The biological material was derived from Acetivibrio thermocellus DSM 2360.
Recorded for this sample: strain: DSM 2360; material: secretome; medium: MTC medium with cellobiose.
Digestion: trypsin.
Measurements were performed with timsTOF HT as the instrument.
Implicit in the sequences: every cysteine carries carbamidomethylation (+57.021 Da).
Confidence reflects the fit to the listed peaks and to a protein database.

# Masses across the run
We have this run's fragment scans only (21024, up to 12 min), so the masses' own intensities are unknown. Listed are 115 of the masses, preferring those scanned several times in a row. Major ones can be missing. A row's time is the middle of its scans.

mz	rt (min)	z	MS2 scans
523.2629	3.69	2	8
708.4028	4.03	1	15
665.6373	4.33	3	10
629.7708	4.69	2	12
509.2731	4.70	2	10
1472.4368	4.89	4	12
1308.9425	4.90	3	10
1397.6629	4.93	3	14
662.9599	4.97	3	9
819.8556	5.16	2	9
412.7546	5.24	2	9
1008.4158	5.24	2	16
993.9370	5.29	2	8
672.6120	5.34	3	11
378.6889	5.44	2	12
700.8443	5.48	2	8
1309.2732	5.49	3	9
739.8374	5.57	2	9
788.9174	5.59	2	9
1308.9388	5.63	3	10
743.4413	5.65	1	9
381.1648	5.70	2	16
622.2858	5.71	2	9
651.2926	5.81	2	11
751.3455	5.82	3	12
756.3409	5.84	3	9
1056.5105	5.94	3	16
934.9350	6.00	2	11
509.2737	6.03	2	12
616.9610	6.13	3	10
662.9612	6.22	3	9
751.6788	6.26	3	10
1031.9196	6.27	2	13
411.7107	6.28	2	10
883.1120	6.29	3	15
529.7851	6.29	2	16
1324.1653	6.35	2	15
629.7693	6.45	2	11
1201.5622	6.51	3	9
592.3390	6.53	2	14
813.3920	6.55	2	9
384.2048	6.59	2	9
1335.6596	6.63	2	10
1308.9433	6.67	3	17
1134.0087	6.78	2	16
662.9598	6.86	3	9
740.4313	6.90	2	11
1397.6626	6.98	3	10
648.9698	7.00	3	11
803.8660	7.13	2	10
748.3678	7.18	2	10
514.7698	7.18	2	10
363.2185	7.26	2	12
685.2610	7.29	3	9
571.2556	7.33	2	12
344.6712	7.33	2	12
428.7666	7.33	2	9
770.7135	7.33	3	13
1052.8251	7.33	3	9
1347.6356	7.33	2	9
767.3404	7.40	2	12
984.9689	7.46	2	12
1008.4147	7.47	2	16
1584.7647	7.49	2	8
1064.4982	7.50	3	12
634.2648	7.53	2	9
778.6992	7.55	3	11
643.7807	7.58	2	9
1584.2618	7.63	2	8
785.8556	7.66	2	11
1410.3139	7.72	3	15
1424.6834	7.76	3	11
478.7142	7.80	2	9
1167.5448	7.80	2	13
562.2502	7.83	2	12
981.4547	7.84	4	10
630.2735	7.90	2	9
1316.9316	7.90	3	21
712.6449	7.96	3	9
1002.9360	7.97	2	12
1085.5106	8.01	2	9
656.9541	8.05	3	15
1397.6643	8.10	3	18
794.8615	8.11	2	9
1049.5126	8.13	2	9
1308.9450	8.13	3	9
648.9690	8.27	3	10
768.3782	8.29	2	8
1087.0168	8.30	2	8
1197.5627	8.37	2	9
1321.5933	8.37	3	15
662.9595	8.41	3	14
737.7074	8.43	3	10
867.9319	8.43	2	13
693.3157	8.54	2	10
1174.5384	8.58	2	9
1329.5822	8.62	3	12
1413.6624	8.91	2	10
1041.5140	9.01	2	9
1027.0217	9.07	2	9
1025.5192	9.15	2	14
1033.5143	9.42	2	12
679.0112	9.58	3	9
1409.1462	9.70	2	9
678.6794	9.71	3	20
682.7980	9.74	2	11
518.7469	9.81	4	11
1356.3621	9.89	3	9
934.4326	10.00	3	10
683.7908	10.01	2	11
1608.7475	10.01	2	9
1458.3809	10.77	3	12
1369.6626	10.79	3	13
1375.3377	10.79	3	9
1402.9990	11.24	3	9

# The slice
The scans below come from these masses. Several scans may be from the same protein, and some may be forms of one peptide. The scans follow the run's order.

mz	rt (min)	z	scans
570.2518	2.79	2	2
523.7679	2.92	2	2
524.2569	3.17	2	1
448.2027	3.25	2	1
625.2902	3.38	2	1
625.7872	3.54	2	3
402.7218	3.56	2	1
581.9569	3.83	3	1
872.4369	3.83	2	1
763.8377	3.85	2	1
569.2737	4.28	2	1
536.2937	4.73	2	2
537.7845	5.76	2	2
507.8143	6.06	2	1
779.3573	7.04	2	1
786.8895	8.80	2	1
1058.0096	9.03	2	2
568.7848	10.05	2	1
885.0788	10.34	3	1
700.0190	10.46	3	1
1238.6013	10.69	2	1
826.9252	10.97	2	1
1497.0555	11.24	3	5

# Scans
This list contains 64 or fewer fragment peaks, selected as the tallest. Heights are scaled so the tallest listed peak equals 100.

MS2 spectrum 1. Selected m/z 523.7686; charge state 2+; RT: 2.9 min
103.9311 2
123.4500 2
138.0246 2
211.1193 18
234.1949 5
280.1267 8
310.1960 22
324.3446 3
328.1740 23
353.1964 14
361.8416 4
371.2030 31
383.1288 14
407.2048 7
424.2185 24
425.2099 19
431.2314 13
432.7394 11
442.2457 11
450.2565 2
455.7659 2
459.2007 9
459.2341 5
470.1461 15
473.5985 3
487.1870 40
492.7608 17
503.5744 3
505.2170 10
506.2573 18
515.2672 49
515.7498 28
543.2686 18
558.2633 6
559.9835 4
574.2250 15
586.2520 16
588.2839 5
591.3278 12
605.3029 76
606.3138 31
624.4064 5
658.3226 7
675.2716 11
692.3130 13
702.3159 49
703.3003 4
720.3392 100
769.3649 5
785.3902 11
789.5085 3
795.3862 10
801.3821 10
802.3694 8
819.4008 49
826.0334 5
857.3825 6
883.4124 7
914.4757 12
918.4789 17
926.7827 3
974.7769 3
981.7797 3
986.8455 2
Fragment matches:
y_3	371.2030
y_4	442.2457
y_6	720.3392
y_7	819.4008
y_8	918.4789
b_5	605.3029
b_7++	407.2048
y_3-H2O	353.1964
y_5-NH3	588.2839
y_6-H2O	702.3159
y_6-NH3	703.3003
y_7-H2O	801.3821
y_7-NH3	802.3694
b_4-H2O	424.2185
b_4-NH3	425.2099
b_6-H2O	658.3226
b_7-H2O	795.3862
b_8-NH3	883.4124
precursor-NH3++	515.2672
internal-YAHS	459.2007
Proposed sequence: QVVDYAHSK - 99%
Source protein: Fructose-bisphosphate aldolase (Cthe_0349, A3DCA8)

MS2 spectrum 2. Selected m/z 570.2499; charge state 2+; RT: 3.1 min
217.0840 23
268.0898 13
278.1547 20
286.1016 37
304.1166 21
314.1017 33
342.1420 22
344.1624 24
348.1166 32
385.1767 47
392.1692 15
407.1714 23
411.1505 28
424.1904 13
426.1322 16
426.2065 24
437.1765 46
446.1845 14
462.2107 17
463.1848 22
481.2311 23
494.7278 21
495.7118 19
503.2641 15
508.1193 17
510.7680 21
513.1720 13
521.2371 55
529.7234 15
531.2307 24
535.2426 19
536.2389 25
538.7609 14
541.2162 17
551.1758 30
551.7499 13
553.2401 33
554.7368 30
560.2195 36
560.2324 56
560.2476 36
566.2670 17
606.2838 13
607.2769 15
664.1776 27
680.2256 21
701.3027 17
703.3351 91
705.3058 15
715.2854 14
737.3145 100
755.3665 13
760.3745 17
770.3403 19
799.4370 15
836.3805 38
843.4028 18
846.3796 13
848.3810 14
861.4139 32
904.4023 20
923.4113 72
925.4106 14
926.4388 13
Fragment matches:
y_2	278.1547
y_4	521.2371
y_6	737.3145
y_7	836.3805
y_8	923.4113
y_8++	462.2107
b_2	217.0840
b_3	304.1166
b_3-H2O	286.1016
b_4-H2O	385.1767
b_7-H2O	715.2854
Proposed sequence: DTSVSENEMK - 99%
Source protein: Ig domain protein (Cthe_2348, A3DHX1)

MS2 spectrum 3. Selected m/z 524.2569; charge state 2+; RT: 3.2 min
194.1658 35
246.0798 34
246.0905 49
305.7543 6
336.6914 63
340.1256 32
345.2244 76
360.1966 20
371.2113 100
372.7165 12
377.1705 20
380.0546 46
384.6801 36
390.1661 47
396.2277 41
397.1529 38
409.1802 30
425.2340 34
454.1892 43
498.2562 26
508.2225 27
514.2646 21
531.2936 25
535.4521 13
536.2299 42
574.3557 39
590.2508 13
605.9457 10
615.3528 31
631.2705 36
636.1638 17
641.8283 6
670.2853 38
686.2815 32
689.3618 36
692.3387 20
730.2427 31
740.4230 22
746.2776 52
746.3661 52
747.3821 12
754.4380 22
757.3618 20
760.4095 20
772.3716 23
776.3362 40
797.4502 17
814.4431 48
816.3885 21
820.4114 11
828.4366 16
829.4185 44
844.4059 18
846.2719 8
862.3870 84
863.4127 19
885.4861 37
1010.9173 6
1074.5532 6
Fragment matches:
y_4	531.2936
y_6	689.3618
y_7	746.3661
b_7	631.2705
y_4-NH3	514.2646
Proposed sequence: SVDGSANEIR - 70%
Source protein: Endoglucanase H (celH, P16218), if the peptide is right

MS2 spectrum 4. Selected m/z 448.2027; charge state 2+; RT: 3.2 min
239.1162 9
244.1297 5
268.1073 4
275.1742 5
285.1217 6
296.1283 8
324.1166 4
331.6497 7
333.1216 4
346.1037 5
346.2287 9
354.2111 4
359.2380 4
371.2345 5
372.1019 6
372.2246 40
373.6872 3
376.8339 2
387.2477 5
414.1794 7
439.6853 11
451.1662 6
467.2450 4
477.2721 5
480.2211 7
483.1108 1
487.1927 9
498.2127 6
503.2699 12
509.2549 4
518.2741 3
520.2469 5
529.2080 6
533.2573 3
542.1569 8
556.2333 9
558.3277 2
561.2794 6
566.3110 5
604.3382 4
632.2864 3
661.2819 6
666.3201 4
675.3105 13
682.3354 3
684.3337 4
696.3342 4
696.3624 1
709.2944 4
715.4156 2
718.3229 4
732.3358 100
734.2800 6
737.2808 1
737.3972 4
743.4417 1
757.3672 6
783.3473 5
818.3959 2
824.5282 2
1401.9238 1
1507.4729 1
Fragment matches:
y_3	275.1742
y_4	372.2246
y_5	503.2699
y_7	675.3105
y_8	732.3358
y_4-H2O	354.2111
precursor-NH3++	439.6853
Proposed sequence: YGGDMPGAK - 99%
Source protein: Fructose-bisphosphate aldolase (Cthe_0349, A3DCA8)

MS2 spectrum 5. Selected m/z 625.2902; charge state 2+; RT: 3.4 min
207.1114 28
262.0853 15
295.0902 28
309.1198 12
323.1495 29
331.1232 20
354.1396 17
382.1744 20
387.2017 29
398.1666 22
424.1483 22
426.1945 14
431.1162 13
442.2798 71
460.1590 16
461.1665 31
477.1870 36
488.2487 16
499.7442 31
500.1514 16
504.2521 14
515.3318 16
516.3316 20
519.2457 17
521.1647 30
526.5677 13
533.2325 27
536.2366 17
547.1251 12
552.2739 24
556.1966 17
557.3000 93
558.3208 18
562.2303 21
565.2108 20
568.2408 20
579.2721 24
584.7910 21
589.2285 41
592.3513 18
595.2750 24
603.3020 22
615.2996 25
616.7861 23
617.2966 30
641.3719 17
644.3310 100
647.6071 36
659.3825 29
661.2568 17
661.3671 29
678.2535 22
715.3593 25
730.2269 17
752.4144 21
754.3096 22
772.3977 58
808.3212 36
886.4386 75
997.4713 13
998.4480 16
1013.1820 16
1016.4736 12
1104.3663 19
Fragment matches:
y_4	442.2798
y_5	557.3000
y_6	644.3310
y_7	715.3593
y_8	772.3977
y_9	886.4386
b_8	808.3212
y_10-H2O	997.4713
y_10-NH3	998.4480
b_4-NH3	461.1665
b_6-NH3	589.2285
a_2	207.1114
precursor-NH3++	616.7861
internal-GASD	331.1232
Proposed sequence: AYENGASDPVAR - 99%
Source protein: Aldehyde-alcohol dehydrogenase (Cthe_0423, A3DCI2)

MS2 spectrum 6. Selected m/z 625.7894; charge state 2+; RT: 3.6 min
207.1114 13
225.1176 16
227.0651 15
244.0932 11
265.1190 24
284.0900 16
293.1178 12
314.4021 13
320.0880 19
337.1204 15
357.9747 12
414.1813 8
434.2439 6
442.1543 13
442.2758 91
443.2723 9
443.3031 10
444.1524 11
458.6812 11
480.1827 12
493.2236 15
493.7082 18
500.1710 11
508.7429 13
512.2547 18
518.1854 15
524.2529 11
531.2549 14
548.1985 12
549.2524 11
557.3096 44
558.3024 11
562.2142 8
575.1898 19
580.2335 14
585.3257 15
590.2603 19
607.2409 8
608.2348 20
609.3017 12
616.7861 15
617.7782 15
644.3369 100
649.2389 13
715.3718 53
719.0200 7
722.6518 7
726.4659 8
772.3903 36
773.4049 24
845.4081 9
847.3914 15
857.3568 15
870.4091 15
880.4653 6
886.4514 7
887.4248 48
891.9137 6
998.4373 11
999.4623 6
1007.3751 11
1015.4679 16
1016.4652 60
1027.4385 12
Relative to scan 5, this peptide measures about 1.00 Da heavier. Recurring here: scan 5's y_4, y_5, y_6, y_7 and y_8. Moved by the same mass: scan 5's y_9 to 887.4248.
Fragment matches:
y_4	442.2758
y_5	557.3096
y_6	644.3369
y_7	715.3718
y_8	772.3903
y_9	887.4248
y_10	1016.4652
y_10++	508.7429
y_11++	590.2603
b_6	607.2409
y_9-NH3	870.4091
y_10-H2O	998.4373
b_5-H2O	518.1854
a_2	207.1114
precursor-H2O++	616.7861
internal-N(deam)GA	244.0932
Proposed sequence: AYEN(deam)GASDPVAR - 99%
Source protein: Aldehyde-alcohol dehydrogenase (Cthe_0423, A3DCI2)

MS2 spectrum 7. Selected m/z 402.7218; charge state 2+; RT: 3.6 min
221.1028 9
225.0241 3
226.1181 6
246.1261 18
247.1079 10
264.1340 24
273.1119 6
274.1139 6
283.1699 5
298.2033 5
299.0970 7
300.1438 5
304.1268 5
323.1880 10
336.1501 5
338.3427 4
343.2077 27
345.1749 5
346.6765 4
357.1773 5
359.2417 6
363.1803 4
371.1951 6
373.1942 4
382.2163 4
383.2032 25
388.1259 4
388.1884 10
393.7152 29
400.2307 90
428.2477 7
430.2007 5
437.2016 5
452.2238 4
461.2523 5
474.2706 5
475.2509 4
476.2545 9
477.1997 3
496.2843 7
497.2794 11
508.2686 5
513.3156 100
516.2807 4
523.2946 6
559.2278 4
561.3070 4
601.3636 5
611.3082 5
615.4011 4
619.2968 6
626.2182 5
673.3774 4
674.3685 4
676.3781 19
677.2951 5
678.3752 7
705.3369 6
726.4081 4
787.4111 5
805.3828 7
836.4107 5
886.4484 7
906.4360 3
Fragment matches:
y_3	343.2077
y_4	400.2307
y_5	513.3156
y_6	676.3781
y_4-NH3	383.2032
y_5-NH3	496.2843
b_2-H2O	274.1139
b_3-NH3	388.1884
a_2	264.1340
precursor-H2O++	393.7152
internal-GPA	226.1181
Proposed sequence: QYLGPAR - 99%
Source protein: Fructose-bisphosphate aldolase (Cthe_0349, A3DCA8)

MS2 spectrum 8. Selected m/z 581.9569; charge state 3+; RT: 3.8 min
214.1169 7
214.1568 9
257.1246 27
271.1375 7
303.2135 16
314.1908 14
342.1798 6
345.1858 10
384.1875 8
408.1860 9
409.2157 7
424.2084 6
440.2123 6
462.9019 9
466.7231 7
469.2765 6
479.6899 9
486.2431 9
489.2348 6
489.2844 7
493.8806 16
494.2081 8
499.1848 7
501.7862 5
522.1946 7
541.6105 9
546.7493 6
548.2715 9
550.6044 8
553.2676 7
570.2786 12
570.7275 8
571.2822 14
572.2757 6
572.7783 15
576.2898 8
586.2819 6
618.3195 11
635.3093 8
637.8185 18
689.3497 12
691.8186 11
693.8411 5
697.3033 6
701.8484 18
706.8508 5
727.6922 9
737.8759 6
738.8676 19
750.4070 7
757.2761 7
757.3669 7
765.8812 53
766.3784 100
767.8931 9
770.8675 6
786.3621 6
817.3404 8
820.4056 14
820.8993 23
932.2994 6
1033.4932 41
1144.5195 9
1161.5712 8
Fragment matches:
y_2	303.2135
y_4	489.2844
y_5	618.3195
y_6	689.3497
y_6++	345.1858
y_7++	409.2157
y_8++	466.7231
y_9	1033.4932
y_10	1161.5712
y_11++	637.8185
y_12++	701.8484
y_14++	765.8812
b_2	214.1169
b_3	271.1375
b_4	342.1798
y_10-NH3	1144.5195
y_10-H2O++	572.2757
y_14-NH3++	757.3669
precursor-NH3+++	576.2898
internal-GAQ	257.1246
Proposed sequence: NVGAQLQTDQAEADKR - 99%
Source protein: Flotillin-like protein FloA (floA, A3DDR3)

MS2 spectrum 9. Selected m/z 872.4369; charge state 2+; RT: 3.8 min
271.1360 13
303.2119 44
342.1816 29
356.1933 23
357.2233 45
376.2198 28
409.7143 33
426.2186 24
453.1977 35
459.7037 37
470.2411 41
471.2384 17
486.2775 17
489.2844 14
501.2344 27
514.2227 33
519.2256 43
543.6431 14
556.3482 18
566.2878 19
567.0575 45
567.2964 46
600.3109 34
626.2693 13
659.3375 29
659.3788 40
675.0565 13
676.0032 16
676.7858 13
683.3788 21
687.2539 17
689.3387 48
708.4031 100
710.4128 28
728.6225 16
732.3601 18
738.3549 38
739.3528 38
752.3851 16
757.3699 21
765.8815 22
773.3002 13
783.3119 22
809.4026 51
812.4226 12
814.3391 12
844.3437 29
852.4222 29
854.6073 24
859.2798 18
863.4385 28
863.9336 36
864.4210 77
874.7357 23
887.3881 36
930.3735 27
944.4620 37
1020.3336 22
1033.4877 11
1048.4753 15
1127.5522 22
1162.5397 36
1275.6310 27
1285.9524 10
The same neutral mass as scan 8, at another charge and at about the same time. Shared peaks include scan 8's b_3, b_4, y_2, y_4, y_9 and y_14++.
Fragment matches:
y_2	303.2119
y_4	489.2844
y_9	1033.4877
y_14++	765.8815
b_3	271.1360
b_4	342.1816
b_5	470.2411
b_8	812.4226
y_5-H2O	600.3109
y_14-NH3++	757.3699
b_6-NH3	566.2878
precursor-H2O++	863.4385
precursor-NH3++	863.9336
Proposed sequence: NVGAQLQTDQAEADKR - 99%
Source protein: Flotillin-like protein FloA (floA, A3DDR3)

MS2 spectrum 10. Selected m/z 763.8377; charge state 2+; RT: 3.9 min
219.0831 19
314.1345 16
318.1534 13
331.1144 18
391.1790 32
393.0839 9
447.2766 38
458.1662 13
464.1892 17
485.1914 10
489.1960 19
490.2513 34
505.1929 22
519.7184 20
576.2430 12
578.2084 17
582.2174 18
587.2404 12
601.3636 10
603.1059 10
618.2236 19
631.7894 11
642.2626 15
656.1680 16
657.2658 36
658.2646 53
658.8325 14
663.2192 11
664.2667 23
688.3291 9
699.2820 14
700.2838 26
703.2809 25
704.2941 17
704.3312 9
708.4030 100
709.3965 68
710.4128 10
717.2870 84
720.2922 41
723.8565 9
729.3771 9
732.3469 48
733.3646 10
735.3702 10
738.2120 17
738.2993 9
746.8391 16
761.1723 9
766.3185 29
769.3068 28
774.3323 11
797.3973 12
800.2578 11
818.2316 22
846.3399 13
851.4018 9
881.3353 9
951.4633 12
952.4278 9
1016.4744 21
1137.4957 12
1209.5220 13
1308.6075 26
Fragment matches:
y_3	391.1790
y_4	490.2513
y_9	951.4633
y_11	1209.5220
y_12	1308.6075
b_2	219.0831
b_3	318.1534
b_5	576.2430
b_8	881.3353
Proposed sequence: M(ox)AVEETGM(ox)GVVEDK - 90%
Source protein: Aldehyde-alcohol dehydrogenase (Cthe_0423, A3DCI2)

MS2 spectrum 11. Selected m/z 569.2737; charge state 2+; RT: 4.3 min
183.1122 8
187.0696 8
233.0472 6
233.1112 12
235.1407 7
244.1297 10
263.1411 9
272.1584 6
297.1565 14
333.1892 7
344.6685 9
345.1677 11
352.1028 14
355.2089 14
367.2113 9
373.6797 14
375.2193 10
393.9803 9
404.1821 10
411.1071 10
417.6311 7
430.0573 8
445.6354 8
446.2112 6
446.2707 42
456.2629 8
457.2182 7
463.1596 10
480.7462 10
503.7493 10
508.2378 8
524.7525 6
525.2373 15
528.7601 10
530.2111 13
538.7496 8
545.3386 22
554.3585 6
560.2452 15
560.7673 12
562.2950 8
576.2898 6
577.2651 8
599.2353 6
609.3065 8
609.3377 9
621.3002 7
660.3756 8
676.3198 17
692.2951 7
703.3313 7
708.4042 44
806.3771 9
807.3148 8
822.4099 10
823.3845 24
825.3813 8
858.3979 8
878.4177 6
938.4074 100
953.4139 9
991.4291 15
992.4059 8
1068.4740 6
Fragment matches:
y_3	375.2193
y_6	676.3198
y_7	823.3845
y_8	938.4074
b_5	577.2651
b_6	692.2951
b_9	991.4291
y_2-H2O	244.1297
y_9-H2O++	524.7525
y_9-NH3++	525.2373
b_2-NH3	183.1122
b_3-H2O	297.1565
b_5-NH3	560.2452
b_8-H2O	858.3979
precursor-NH3++	560.7673
Proposed sequence: AKDFDDALDK - 99%
Source protein: Aldehyde-alcohol dehydrogenase (Cthe_0423, A3DCI2)

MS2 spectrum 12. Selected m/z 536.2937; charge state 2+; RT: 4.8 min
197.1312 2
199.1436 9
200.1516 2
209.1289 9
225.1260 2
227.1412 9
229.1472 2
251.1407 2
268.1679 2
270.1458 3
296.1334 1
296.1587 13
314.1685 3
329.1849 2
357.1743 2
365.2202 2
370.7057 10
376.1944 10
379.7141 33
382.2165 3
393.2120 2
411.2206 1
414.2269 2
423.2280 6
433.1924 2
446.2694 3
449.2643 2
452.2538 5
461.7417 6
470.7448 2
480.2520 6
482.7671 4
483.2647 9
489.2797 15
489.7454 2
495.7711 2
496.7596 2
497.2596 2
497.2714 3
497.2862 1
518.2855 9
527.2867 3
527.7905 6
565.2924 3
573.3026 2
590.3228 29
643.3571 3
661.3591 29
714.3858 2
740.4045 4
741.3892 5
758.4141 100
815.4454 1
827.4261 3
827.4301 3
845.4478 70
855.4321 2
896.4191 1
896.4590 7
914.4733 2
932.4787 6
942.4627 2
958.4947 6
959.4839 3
Fragment matches: nothing assigned
Proposed sequence: unassigned

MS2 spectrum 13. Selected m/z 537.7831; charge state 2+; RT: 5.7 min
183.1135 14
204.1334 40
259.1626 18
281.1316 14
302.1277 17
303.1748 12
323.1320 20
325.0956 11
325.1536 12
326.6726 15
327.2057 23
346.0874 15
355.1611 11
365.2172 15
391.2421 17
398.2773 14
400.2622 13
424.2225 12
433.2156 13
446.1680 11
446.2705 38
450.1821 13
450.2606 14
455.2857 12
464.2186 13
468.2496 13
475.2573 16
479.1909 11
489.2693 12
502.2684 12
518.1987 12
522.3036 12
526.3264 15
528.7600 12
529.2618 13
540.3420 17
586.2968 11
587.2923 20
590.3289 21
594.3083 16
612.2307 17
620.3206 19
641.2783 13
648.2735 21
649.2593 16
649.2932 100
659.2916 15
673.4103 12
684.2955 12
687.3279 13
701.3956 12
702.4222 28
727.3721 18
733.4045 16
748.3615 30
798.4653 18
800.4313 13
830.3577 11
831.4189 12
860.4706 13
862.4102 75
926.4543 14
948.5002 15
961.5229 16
Fragment matches:
y_2	204.1334
y_4	479.1909
y_6	649.2932
y_6++	325.1536
y_7	748.3615
y_8	862.4102
b_3	327.2057
y_5-H2O	518.1987
precursor-NH3++	529.2618
internal-LGCD	446.1680
Proposed sequence: IVNVLGCDGK - 99%
Source protein: Fructose-bisphosphate aldolase (Cthe_0349, A3DCA8)

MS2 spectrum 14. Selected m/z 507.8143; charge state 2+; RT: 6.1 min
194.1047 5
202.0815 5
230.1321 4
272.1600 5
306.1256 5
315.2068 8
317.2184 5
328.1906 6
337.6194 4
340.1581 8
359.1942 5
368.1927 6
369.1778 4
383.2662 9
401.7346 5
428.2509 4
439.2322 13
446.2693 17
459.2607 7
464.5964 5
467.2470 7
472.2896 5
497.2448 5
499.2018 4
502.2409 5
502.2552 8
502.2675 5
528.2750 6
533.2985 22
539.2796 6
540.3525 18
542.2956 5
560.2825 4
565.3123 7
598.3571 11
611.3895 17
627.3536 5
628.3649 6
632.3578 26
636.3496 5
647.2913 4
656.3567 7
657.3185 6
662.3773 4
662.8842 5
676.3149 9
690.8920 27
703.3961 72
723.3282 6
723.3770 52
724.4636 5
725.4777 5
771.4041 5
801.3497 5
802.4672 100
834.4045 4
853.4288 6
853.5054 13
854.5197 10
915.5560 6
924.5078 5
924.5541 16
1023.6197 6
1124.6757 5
Fragment matches:
y_3	317.2184
y_4	446.2693
y_5	533.2985
y_6	632.3578
y_7	703.3961
y_8	802.4672
y_8++	401.7346
y_9	915.5560
b_4	383.2662
y_4-H2O	428.2509
Proposed sequence: VIVAVSEGIK - 99%
Source protein: Pyrophosphate--fructose 6-phosphate 1-phosphotransferase (pfp, A3DCA6)

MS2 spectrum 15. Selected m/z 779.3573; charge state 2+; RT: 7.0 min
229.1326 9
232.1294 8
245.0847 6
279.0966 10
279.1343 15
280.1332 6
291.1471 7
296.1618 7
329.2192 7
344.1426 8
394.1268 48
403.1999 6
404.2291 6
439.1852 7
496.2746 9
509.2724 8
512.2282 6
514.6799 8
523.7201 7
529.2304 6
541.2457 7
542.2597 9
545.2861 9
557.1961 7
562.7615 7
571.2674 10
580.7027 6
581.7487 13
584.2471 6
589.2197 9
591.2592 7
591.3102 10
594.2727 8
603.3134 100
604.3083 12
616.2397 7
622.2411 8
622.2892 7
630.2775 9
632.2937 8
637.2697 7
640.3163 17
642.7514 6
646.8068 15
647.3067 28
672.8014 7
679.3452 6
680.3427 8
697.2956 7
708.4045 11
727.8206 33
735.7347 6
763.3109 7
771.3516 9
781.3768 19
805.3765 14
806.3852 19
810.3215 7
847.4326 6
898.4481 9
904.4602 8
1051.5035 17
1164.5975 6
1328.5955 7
Fragment matches:
y_5	679.3452
y_6++	404.2291
y_8	1051.5035
y_9	1164.5975
y_10++	640.3163
b_2	279.0966
b_3	394.1268
b_5	622.2411
Proposed sequence: DYDIDEKEFLDR - 99%
Source protein: Aldehyde-alcohol dehydrogenase (Cthe_0423, A3DCI2)

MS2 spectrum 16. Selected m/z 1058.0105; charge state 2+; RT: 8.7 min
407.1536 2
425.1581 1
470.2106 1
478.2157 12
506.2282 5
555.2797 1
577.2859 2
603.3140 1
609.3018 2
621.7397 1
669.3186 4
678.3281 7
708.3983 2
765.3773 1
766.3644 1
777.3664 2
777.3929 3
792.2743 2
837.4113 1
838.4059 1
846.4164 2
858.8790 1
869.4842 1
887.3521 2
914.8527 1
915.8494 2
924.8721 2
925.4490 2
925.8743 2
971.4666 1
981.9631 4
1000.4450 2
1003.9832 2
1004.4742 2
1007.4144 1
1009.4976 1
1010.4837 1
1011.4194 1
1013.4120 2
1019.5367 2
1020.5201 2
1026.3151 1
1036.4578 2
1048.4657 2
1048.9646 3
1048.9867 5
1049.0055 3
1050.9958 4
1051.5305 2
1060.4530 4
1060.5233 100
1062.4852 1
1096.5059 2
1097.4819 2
Fragment matches:
y_4	478.2157
y_5	577.2859
y_6	678.3281
y_7	777.3929
y_9	1019.5367
y_15-NH3++	837.4113
b_4-H2O	407.1536
b_5-H2O	506.2282
precursor-H2O++	1049.0055
Proposed sequence: SSYSVEDNTIELVTVSEDK - 90%
Source protein: Ig domain protein (Cthe_2348, A3DHX1)

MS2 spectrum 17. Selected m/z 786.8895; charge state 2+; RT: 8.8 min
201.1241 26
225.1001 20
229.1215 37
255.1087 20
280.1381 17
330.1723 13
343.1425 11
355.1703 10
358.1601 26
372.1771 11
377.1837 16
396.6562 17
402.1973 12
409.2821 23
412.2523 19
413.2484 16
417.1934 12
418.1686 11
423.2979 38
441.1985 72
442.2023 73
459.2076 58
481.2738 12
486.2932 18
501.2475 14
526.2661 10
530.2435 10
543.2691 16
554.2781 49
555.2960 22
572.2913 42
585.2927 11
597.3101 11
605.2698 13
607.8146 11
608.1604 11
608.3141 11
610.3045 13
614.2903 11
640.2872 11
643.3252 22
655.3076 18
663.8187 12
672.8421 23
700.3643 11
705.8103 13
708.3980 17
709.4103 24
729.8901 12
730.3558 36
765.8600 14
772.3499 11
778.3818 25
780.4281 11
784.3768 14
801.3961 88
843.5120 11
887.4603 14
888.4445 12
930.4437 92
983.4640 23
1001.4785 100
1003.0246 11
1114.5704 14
Fragment matches:
y_4	526.2661
y_6	730.3558
y_7	801.3961
y_8	930.4437
y_9	1001.4785
y_9++	501.2475
y_10	1114.5704
y_11++	608.3141
y_12++	672.8421
b_2	229.1215
b_3	358.1601
b_4	459.2076
b_5	572.2913
b_6	643.3252
y_7-NH3	784.3768
y_9-H2O	983.4640
y_12-H2O++	663.8187
b_4-H2O	441.1985
b_5-H2O	554.2781
a_2	201.1241
a_3	330.1723
precursor-NH3++	778.3818
Proposed sequence: DIETIAEAGFDHVR - 99%
Source protein: Endoglucanase C (celC, A3DJ77)

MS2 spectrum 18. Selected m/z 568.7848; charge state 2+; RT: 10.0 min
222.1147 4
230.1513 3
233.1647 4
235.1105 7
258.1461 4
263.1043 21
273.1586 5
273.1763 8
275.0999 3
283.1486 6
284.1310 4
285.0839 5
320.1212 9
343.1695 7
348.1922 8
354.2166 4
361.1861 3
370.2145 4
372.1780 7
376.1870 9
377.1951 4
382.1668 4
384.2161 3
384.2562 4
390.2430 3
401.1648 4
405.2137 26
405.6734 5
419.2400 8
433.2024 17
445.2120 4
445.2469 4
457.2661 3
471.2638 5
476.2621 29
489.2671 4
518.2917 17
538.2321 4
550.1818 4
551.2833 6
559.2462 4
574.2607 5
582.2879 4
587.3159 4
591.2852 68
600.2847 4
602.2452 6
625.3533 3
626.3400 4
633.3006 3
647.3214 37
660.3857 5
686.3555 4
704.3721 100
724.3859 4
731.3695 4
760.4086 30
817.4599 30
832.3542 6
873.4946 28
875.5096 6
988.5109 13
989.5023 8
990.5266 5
Fragment matches: nothing assigned
Proposed sequence: unknown

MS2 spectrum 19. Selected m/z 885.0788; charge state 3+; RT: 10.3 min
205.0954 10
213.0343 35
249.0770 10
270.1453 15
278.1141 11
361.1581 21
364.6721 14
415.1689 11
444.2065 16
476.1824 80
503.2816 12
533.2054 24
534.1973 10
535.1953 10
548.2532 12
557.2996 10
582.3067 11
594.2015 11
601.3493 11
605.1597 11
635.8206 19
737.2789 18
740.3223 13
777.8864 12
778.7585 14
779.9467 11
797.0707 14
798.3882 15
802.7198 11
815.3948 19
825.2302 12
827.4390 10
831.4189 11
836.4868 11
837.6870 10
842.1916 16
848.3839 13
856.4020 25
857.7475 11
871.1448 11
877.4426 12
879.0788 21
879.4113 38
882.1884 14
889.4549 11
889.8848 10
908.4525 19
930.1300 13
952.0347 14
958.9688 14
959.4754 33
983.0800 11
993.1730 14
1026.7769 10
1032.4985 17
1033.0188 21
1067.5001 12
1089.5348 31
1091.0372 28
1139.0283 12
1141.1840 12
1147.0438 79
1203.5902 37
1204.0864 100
Fragment matches:
y_4	503.2816
y_11++	635.8206
y_14++	815.3948
y_16++	908.4525
y_17++	958.9688
y_18++	1032.4985
y_20++	1089.5348
y_21++	1147.0438
y_22++	1203.5902
b_3	361.1581
b_4	476.1824
b_5	533.2054
b_7	737.2789
precursor-H2O+++	879.0788
precursor-NH3+++	879.4113
y_22++ isotope	1204.0864
Proposed sequence: SCIDGGFTSVMIDGSHLPFEENIK - 90%
Source protein: Fructose-bisphosphate aldolase (Cthe_0349, A3DCA8)

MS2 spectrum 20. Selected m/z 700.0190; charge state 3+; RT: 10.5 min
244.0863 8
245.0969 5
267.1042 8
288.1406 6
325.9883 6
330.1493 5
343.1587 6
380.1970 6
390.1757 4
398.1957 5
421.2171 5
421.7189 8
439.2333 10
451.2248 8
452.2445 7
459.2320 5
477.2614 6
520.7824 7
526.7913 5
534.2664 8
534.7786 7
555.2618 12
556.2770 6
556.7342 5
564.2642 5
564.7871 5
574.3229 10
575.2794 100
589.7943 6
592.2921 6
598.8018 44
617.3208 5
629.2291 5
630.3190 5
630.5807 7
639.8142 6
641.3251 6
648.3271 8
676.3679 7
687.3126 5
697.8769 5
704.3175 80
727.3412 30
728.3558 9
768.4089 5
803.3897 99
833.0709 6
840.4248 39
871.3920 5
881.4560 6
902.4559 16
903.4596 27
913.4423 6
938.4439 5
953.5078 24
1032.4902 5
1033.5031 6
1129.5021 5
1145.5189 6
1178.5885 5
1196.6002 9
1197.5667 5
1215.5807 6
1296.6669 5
Fragment matches:
y_5	575.2794
y_5++	288.1406
y_6	704.3175
y_7	803.3897
y_8	902.4559
b_2	267.1042
b_3	380.1970
b_4	451.2248
b_6	727.3412
b_7	840.4248
b_8	953.5078
b_8++	477.2614
b_10	1196.6002
b_10++	598.8018
b_11++	648.3271
b_12++	697.8769
y_10-H2O++	564.2642
b_10-H2O	1178.5885
b_10-H2O++	589.7943
b_11-NH3++	639.8142
internal-NEV	343.1587
Proposed sequence: EHIAFELLNEVVEPDSTR - 99%
Source protein: Endoglucanase C (celC, A3DJ77)

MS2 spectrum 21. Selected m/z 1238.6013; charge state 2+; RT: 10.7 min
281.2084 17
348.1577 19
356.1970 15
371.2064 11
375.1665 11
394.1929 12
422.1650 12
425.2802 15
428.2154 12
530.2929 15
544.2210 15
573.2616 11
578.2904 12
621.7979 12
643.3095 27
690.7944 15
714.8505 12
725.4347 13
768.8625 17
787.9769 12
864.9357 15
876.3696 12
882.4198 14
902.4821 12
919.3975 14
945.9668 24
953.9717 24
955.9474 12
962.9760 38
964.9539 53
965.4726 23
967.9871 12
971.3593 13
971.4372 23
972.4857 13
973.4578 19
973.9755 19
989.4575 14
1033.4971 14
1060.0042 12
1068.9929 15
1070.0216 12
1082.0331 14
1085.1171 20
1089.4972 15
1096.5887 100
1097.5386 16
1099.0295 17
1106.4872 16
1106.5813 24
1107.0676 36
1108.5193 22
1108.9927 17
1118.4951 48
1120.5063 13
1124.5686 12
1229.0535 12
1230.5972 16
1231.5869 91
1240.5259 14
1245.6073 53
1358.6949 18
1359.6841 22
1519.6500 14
Fragment matches:
y_9	902.4821
y_12	1245.6073
y_13	1358.6949
y_21++	1108.5193
b_8	876.3696
b_9	989.4575
b_10	1118.4951
b_11	1231.5869
b_9-H2O	971.4372
Proposed sequence: LFGQEDDALEIPMDEAAQTLAAK - 90%
Source protein: Ig domain protein (Cthe_2348, A3DHX1)

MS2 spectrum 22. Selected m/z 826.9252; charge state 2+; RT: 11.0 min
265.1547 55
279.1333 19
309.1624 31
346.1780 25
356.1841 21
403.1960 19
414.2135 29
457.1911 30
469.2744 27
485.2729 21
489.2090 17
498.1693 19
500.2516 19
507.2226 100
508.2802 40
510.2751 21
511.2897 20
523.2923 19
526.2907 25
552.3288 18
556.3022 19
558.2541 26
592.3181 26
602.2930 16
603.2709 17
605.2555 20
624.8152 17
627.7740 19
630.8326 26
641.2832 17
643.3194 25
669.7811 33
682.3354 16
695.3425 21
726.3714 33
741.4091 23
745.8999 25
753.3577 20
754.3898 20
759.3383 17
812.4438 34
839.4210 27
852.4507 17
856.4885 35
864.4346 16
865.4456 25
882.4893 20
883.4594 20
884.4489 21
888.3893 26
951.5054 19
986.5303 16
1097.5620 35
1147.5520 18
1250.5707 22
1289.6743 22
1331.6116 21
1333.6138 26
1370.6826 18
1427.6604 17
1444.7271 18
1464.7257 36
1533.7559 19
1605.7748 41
Fragment matches:
y_2	265.1547
y_7	884.4489
b_5	469.2744
b_6	526.2907
b_9	882.4893
b_11	1097.5620
y_6-H2O	753.3577
b_6-H2O	508.2802
b_9-NH3	865.4456
b_10-H2O	951.5054
b_13-H2O	1370.6826
Proposed sequence: AGINLGGWISQYQVF - 80%
Source protein: Endoglucanase C (celC, A3DJ77), if the peptide is right

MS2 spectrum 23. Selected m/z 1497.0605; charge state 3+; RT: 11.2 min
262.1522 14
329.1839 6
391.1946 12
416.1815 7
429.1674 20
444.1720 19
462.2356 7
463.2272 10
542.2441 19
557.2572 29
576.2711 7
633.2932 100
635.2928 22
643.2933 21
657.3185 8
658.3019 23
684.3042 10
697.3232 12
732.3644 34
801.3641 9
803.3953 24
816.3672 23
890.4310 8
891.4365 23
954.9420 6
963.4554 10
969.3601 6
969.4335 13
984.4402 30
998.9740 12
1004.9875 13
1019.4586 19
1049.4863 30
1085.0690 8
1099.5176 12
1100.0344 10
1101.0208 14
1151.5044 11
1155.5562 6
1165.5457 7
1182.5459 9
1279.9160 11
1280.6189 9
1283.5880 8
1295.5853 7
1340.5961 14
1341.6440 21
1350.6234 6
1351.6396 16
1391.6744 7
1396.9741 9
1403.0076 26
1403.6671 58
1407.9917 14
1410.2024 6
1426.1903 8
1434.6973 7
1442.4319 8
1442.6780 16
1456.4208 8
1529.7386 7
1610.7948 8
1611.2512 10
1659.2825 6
Fragment matches: nothing assigned
Proposed sequence: no confident match

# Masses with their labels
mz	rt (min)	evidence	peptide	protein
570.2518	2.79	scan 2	DTSVSENEMK	Ig domain protein (A3DHX1)
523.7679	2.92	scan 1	QVVDYAHSK	Fructose-bisphosphate aldolase (A3DCA8)
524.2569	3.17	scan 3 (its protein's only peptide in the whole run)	SVDGSANEIR (uncertain)	celH, if the peptide is right (rests on one peptide)
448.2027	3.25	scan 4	YGGDMPGAK	Fructose-bisphosphate aldolase (A3DCA8)
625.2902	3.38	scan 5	AYENGASDPVAR	Aldehyde-alcohol dehydrogenase (A3DCI2)
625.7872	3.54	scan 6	AYEN(deam)GASDPVAR	Aldehyde-alcohol dehydrogenase (A3DCI2)
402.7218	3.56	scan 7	QYLGPAR	Fructose-bisphosphate aldolase (A3DCA8)
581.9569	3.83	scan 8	NVGAQLQTDQAEADKR	floA
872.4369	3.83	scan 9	NVGAQLQTDQAEADKR	floA
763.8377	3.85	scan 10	M(ox)AVEETGM(ox)GVVEDK	Aldehyde-alcohol dehydrogenase (A3DCI2)
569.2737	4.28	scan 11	AKDFDDALDK	Aldehyde-alcohol dehydrogenase (A3DCI2)
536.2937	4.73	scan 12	unknown	-
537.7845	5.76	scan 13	IVNVLGCDGK	Fructose-bisphosphate aldolase (A3DCA8)
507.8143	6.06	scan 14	VIVAVSEGIK	pfp
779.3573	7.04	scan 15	DYDIDEKEFLDR	Aldehyde-alcohol dehydrogenase (A3DCI2)
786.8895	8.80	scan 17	DIETIAEAGFDHVR	celC
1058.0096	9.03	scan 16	SSYSVEDNTIELVTVSEDK	Ig domain protein (A3DHX1)
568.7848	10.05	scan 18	unknown	-
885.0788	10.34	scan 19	SCIDGGFTSVMIDGSHLPFEENIK	Fructose-bisphosphate aldolase (A3DCA8)
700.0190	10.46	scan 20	EHIAFELLNEVVEPDSTR	celC
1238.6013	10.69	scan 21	LFGQEDDALEIPMDEAAQTLAAK	Ig domain protein (A3DHX1)
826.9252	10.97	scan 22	AGINLGGWISQYQVF (uncertain)	celC, if the peptide is right
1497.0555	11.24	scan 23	unknown	-

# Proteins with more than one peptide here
- Scans 1, 4, 7, 13 and 19: 5 peptides of Fructose-bisphosphate aldolase (Cthe_0349, A3DCA8). These scans cover residues 92-115, 119-127, 227-235, 282-288 and 299-308 of its 309 residues.
- Scans 2, 16 and 21: 3 peptides of Ig domain protein (Cthe_2348, A3DHX1). These scans cover residues 72-94, 338-356 and 692-701 of its 1036 residues.
- Scans 5, 6, 10, 11 and 15: 4 peptides of Aldehyde-alcohol dehydrogenase (Cthe_0423, A3DCI2). These scans cover residues 60-73, 352-361, 696-707 and 822-833 of its 873 residues.
- Scans 17 and 20: 2 peptides of Endoglucanase C (celC, A3DJ77). These scans cover residues 33-46 and 131-148 of its 343 residues. Scan 22 may belong here too.